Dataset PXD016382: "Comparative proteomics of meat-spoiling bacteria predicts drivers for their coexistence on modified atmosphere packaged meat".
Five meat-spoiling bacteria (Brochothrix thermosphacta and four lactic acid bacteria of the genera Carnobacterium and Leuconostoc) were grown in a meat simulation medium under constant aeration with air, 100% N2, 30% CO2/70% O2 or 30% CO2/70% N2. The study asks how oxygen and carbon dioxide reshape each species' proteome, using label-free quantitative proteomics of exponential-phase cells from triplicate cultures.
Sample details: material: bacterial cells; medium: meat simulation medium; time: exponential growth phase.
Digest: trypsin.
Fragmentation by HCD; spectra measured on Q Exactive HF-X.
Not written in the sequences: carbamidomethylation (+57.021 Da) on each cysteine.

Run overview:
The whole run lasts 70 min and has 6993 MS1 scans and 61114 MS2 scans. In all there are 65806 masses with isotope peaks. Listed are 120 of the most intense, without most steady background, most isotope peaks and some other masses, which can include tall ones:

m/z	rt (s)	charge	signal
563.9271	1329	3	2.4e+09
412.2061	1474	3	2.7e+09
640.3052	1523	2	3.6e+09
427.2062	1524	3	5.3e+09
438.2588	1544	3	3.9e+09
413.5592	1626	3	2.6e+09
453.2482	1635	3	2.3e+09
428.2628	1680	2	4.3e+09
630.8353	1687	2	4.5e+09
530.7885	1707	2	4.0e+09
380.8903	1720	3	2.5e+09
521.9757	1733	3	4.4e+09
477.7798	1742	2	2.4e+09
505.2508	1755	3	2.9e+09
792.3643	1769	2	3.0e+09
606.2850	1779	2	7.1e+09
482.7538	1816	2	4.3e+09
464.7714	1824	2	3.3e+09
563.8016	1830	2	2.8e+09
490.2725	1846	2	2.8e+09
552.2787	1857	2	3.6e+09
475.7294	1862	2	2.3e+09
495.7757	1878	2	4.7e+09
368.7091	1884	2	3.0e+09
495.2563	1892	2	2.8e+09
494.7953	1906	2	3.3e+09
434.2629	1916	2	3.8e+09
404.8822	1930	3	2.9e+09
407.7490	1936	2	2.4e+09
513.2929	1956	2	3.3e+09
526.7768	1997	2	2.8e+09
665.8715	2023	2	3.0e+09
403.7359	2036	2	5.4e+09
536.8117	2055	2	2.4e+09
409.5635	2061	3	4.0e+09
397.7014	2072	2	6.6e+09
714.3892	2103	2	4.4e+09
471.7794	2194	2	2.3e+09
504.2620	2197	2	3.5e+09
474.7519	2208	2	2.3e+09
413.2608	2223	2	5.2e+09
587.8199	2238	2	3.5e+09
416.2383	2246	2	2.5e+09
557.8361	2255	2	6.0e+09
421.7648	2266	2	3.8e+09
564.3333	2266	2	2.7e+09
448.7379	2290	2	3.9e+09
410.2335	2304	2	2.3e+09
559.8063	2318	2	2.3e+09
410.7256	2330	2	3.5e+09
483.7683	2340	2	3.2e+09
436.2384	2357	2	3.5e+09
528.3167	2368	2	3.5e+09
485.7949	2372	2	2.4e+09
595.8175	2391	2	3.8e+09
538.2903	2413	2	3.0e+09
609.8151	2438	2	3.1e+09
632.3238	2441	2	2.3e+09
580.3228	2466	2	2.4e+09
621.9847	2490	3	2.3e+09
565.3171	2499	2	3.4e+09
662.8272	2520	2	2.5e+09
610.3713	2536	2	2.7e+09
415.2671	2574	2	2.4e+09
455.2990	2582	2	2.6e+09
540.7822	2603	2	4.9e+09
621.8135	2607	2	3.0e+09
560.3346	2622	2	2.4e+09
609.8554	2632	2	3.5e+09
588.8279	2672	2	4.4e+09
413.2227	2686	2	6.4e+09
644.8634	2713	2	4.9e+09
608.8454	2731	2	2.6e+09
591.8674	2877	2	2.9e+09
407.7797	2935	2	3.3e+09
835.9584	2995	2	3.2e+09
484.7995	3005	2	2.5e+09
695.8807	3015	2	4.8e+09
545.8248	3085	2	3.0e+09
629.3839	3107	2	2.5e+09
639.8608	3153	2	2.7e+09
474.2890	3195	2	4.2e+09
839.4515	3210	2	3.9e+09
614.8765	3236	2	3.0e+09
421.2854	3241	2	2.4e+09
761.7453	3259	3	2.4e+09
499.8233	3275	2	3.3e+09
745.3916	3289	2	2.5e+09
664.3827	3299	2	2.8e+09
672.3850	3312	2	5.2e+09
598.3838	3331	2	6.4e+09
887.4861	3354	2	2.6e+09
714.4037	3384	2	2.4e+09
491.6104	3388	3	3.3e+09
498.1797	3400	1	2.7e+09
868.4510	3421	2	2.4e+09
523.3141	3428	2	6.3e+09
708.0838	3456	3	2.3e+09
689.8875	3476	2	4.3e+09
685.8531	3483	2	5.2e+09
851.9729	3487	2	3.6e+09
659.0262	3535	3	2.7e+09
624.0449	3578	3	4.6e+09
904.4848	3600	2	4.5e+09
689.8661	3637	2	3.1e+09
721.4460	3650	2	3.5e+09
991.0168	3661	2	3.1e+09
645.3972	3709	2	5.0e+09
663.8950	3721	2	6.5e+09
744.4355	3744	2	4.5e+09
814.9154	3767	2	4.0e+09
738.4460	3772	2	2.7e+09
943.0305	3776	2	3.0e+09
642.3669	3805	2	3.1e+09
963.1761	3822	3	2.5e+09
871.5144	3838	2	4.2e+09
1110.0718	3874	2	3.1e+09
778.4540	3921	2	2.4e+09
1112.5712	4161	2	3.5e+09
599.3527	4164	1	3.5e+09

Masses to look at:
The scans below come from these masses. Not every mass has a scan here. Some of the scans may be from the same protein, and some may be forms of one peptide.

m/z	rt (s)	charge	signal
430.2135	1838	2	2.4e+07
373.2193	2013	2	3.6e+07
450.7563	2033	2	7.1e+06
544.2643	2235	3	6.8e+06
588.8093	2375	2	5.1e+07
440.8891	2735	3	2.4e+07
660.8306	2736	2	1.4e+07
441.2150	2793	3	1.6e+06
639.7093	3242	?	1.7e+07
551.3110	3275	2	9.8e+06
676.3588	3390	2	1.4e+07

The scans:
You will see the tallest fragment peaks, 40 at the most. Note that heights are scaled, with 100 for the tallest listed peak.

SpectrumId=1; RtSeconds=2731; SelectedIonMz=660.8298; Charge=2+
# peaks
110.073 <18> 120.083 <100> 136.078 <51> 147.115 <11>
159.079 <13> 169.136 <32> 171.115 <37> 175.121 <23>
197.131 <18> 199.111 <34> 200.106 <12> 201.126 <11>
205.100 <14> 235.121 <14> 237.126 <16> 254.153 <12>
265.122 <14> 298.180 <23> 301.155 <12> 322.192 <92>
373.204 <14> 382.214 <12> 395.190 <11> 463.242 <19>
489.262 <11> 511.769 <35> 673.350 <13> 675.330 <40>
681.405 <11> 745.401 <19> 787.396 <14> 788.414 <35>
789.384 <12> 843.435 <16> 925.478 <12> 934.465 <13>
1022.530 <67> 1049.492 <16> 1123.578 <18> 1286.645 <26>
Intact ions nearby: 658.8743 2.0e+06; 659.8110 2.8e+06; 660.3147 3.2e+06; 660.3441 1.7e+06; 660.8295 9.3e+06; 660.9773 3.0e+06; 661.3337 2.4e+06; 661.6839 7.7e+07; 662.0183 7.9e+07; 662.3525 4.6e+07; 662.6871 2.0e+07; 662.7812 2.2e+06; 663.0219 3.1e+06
Ions assigned:
* 175.12 = y1
* 322.19 = y2
* 673.35 = y5
* 787.40 = y6
* 934.47 = y7
* 1049.49 = y8
* 159.08 = b2
* 254.15 = b3-H2O
* 110.07 = Imm-H
* 120.08 = Imm-F
Peptide candidates:
1. GTLDFNHVDFR [very strong, 99%]
Probable co-eluting peptide: TPVAQTVYTPHLGEWQR/3 at m/z 661.68, with b2 199.11, b3 298.18, y3 489.26, y5 675.33, y6 788.41, y7 925.48, y8 1022.53, y9 1123.58, y10 1286.65

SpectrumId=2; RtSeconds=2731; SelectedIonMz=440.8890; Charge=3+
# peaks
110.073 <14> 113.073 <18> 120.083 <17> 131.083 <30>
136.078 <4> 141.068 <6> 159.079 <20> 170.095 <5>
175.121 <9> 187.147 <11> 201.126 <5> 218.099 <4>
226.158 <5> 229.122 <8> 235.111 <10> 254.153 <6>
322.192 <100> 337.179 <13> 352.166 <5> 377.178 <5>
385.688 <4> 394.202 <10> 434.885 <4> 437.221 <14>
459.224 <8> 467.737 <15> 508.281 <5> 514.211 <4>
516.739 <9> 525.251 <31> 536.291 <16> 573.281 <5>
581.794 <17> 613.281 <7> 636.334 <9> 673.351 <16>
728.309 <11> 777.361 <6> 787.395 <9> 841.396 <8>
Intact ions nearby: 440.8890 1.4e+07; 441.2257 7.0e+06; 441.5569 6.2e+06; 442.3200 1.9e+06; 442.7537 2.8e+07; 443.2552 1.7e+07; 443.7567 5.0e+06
Same neutral mass as scan 1, at another charge and at about the same time. Shared peaks include that scan's b2, y1, y2, y5 and y6.
Ions assigned:
* 175.12 = y1
* 322.19 = y2
* 437.22 = y3
* 536.29 = y4
* 673.35 = y5
* 337.18 = y5^2+
* 787.40 = y6
* 394.20 = y6^2+
* 467.74 = y7^2+
* 525.25 = y8^2+
* 581.79 = y9^2+
* 159.08 = b2
* 385.69 = y6-NH3^2+
* 459.22 = y7-NH3^2+
* 516.74 = y8-NH3^2+
* 573.28 = y9-NH3^2+
* 141.07 = b2-H2O
* 254.15 = b3-H2O
* 131.08 = a2
* 434.89 = parent-H2O^3+
* 201.13 = int LD-CO
* 229.12 = int LD
* 352.17 = int HVD
* 514.21 = int DFNH
* 110.07 = Imm-H
* 120.08 = Imm-F
Peptide candidates:
1. GTLDFNHVDFR [very strong, 99%]

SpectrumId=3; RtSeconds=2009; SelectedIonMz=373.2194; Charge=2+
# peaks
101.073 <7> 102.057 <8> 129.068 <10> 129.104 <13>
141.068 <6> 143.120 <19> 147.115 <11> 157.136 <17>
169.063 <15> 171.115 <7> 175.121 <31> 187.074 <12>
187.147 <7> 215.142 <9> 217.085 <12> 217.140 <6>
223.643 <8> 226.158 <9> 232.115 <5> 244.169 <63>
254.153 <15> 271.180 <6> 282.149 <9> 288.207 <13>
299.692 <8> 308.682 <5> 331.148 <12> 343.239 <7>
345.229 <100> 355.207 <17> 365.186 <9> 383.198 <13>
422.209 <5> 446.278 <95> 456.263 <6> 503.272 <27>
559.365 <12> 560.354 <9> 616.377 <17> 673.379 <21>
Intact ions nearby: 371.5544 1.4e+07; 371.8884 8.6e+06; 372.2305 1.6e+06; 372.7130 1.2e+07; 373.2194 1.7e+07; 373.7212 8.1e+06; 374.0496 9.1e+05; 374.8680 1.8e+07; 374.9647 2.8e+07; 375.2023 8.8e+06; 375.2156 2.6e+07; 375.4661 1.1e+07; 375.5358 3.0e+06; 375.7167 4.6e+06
Ions assigned:
* 175.12 = y1
* 288.21 = y2
* 345.23 = y3
* 446.28 = y4
* 223.64 = y4^2+
* 559.37 = y5
* 187.07 = b2
* 271.18 = y2-NH3
* 299.69 = y6-H2O^2+
* 169.06 = b2-H2O
* 282.15 = b3-H2O
* 383.20 = b4-H2O
* 102.06 = a1
* 143.12 = int GL-CO
* 171.12 = int GL
* 187.15 = int LT-CO
* 215.14 = int LT
Peptide candidates:
1. EGLTGIR [moderate, 80%]
2. EGITGIR [very weak, 15%]
The sequence fits with Ile and with Leu.

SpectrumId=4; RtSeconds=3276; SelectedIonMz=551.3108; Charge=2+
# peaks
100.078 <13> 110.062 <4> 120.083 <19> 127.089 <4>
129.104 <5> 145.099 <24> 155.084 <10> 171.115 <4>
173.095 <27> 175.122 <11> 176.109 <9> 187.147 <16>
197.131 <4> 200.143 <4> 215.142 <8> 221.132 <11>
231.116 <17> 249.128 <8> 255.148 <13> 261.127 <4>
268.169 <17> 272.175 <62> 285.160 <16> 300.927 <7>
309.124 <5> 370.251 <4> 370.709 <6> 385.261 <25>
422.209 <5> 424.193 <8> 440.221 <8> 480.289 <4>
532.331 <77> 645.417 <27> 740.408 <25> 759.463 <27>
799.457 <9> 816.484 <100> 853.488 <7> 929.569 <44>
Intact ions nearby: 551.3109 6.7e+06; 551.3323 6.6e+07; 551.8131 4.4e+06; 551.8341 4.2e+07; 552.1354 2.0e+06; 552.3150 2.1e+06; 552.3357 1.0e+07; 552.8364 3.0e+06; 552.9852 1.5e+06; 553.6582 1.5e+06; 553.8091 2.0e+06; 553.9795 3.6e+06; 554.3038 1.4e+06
Ions assigned:
* 480.29 = y4
* 740.41 = y6
* 370.71 = y6^2+
* 853.49 = y7
* 249.13 = b2
* 129.10 = y1-H2O
* 231.12 = b2-H2O
* 221.13 = a2
* 120.08 = Imm-F
Peptide candidates:
1. FTLPYYLGK [strong, 90%]

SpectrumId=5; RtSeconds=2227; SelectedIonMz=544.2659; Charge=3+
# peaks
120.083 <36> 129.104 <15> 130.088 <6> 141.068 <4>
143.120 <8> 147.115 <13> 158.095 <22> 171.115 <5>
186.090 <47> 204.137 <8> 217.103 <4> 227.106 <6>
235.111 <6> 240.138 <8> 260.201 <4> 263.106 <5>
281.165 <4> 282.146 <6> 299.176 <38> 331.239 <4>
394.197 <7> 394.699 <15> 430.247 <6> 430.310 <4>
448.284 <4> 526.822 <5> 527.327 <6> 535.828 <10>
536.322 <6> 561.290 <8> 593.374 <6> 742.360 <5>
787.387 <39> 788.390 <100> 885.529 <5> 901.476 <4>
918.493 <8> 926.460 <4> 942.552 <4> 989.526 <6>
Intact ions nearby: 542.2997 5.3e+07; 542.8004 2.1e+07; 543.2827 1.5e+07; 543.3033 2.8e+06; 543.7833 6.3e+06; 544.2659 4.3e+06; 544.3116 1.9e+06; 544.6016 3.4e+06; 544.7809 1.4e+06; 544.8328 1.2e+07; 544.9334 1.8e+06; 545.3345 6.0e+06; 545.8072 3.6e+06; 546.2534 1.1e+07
Ions assigned:
* 147.12 = y1
* 260.20 = y2
* 448.28 = y4
* 926.46 = y8
* 742.36 = y13^2+
* 263.11 = b2
* 129.10 = y1-H2O
* 130.09 = y1-NH3
* 235.11 = a2
* 120.08 = Imm-F
Peptide candidates:
1. FDEANKDFTDTSIK [strong, 90%]
Probable co-eluting peptide: NAIPEMPASR/2 at m/z 543.28, with b2 186.09, b3 299.18, y4 430.25, y5 561.29, y7 787.39

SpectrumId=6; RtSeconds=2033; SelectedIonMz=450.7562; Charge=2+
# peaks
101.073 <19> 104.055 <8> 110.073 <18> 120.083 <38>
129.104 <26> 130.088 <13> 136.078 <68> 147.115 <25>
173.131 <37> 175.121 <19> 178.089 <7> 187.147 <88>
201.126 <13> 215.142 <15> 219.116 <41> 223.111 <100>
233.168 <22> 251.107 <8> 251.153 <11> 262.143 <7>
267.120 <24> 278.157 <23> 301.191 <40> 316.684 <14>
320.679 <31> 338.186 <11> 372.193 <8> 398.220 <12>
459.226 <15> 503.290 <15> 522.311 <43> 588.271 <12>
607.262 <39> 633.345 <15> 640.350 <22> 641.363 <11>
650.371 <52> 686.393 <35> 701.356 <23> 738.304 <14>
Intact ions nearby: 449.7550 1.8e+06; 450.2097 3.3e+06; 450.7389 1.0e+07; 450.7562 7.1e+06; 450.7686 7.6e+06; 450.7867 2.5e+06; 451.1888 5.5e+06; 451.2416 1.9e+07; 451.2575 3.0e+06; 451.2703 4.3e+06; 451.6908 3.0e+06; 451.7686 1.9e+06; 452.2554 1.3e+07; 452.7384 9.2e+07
Ions assigned:
* 147.12 = y1
* 262.14 = y2
* 503.29 = y4
* 640.35 = y5
* 320.68 = y5^2+
* 398.22 = b3
* 129.10 = y1-H2O
* 130.09 = y1-NH3
* 372.19 = y3-H2O
* 233.17 = a2
* 101.07 = Imm-Q
* 110.07 = Imm-H
* 120.08 = Imm-F
Peptide candidates:
1. FLHLQDK [very strong, 98%]

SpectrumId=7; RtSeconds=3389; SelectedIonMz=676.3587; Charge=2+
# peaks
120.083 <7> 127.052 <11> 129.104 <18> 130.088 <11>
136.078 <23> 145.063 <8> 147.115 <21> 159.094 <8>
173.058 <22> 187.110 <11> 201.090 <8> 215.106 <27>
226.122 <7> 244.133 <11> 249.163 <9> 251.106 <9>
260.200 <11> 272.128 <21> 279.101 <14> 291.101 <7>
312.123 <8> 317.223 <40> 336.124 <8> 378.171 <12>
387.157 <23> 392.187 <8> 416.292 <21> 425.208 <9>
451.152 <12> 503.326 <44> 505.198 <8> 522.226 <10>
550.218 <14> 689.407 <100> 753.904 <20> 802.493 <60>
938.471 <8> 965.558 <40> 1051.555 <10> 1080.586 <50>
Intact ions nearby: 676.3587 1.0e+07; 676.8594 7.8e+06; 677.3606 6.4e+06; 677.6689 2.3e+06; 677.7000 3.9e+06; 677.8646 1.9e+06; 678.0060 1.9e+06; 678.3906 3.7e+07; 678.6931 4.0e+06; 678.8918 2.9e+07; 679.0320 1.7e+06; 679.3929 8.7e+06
Ions assigned:
* 147.12 = y1
* 260.20 = y2
* 317.22 = y3
* 416.29 = y4
* 503.33 = y5
* 689.41 = y6
* 802.49 = y7
* 965.56 = y8
* 1080.59 = y9
* 173.06 = b2
* 272.13 = b3
* 387.16 = b4
* 550.22 = b5
* 129.10 = y1-H2O
* 130.09 = y1-NH3
* 145.06 = a2
* 244.13 = a3
* 522.23 = a5
* 187.11 = int SV
* 215.11 = int DV
* 251.11 = int DY-CO
* 279.10 = int DY
* 378.17 = int VDY
* 392.19 = int DYI
* 136.08 = Imm-Y
* 159.09 = Imm-W
Peptide candidates:
1. GDVDYIWSVGLK [very strong, 99%]

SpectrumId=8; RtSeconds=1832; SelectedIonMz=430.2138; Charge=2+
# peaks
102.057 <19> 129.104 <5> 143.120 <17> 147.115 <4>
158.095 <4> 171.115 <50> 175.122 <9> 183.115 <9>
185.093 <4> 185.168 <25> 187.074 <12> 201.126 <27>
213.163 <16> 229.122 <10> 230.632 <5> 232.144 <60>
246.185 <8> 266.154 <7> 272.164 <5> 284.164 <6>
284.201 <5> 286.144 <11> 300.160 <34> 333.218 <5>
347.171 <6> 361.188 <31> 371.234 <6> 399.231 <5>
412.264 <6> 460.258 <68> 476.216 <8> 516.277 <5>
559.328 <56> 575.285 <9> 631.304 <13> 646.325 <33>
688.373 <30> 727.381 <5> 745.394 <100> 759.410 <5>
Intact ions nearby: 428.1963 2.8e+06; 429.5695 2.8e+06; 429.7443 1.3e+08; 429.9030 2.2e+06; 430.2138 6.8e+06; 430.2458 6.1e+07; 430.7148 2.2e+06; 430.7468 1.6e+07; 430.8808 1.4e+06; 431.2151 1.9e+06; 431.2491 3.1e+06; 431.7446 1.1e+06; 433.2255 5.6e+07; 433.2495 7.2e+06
Ions assigned:
* 175.12 = y1
* 232.14 = y2
* 516.28 = y4
* 631.30 = y5
* 229.12 = b2
* 158.10 = y1-NH3
* 201.13 = a2
Peptide candidates:
1. DIDFHGR [very strong, 98%]
Probable co-eluting peptide: LGEVVEGR/2 at m/z 429.74, with b2 171.12, b3 300.16, y3 361.19, b4 399.23, y4 460.26, y5 559.33, y6 688.37, y7 745.39

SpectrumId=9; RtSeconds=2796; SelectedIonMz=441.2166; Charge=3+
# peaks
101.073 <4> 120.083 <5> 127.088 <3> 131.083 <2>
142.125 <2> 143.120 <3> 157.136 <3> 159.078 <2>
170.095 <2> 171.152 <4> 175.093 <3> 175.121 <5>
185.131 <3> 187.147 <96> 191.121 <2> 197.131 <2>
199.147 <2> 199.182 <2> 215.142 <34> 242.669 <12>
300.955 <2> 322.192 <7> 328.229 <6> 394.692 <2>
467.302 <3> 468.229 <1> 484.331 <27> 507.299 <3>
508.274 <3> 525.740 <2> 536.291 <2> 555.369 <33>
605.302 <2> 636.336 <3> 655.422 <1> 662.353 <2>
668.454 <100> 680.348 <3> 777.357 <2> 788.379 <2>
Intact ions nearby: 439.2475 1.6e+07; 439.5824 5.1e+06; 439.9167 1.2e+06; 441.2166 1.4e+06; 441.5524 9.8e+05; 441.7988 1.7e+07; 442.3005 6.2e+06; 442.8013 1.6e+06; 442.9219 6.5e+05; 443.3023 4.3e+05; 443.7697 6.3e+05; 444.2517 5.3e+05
Relative to scan 2, this peptide measures about 0.98 Da heavier. Shared peaks include that scan's b2, y1, y2 and y4. Shifted by that mass, divided by the ion's charge: scan 2's y6 to 788.38, y6^2+ to 394.69, y7^2+ to 468.23, y8^2+ to 525.74.
Ions assigned:
* 175.12 = y1
* 322.19 = y2
* 536.29 = y4
* 788.38 = y6
* 394.69 = y6^2+
* 468.23 = y7^2+
* 525.74 = y8^2+
* 159.08 = b2
* 131.08 = a2
* 120.08 = Imm-F
Peptide candidates:
1. GTLDFN(deam)HVDFR [strong, 85%]

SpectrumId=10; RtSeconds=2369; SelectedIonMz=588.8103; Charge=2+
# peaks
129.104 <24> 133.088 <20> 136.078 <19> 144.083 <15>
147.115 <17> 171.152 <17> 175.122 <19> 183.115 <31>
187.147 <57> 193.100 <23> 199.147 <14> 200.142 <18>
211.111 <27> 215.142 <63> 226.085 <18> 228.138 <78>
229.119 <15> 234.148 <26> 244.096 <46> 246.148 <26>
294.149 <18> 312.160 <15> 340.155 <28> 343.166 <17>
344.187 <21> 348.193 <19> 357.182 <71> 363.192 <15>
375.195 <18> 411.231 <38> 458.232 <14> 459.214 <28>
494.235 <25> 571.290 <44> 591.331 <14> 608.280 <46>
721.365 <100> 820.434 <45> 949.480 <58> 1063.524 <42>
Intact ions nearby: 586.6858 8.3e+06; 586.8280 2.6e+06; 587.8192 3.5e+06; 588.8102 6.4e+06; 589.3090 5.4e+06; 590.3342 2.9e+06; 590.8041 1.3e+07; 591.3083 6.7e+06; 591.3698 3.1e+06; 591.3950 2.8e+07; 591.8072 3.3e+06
Ions assigned:
* 147.12 = y1
* 234.15 = y2
* 363.19 = y3
* 494.24 = y4
* 608.28 = y5
* 721.37 = y6
* 820.43 = y7
* 949.48 = y8
* 1063.52 = y9
* 228.14 = b2
* 357.18 = b3
* 129.10 = y1-H2O
* 211.11 = b2-NH3
* 340.16 = b3-NH3
* 200.14 = a2
* 226.09 = int NE-H2O
* 244.10 = int NE
* 343.17 = int NEV
Peptide candidates:
1. INEVLNMESK [very strong, 99%]

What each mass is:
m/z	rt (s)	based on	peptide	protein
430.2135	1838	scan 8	DIDFHGR	ABC transporter ATP-binding protein/permease (A0AAW8R6V1)
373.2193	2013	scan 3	EGLTGIR (I or L uncertain)	ABC transporter ATP-binding protein/permease (A0AAW8R6V1)
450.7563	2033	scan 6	FLHLQDK	1,4-dihydroxy-2-naphthoate polyprenyltransferase (A0A2R7ZYU5)
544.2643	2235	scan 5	FDEANKDFTDTSIK	ABC transporter ATP-binding protein/permease (A0AAW8R6V1)
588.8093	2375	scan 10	INEVLNMESK	ABC transporter ATP-binding protein/permease (A0AAW8R6V1)
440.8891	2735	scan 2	GTLDFNHVDFR	ABC transporter ATP-binding protein/permease (A0AAW8R6V1)
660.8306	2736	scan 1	GTLDFNHVDFR	ABC transporter ATP-binding protein/permease (A0AAW8R6V1)
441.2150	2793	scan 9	GTLDFN(deam)HVDFR	ABC transporter ATP-binding protein/permease (A0AAW8R6V1)
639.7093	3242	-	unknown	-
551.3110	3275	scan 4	FTLPYYLGK	1,4-dihydroxy-2-naphthoate polyprenyltransferase (A0A2R7ZYU5)
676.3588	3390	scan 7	GDVDYIWSVGLK	ABC transporter ATP-binding protein/permease (A0AAW8R6V1)

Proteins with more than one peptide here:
- Scans 1, 2, 3, 5, 7, 8, 9 and 10: 6 peptides of ABC transporter ATP-binding protein/permease (MX635_03195, A0AAW8R6V1). These scans cover residues 45-56, 195-201, 216-229, 304-313, 329-339 and 350-356 of its 573 residues.
- Scans 4 and 6: 2 peptides of 1,4-dihydroxy-2-naphthoate polyprenyltransferase (CKN69_00750, A0A2R7ZYU5). These scans cover residues 210-218 and 266-272 of its 302 residues.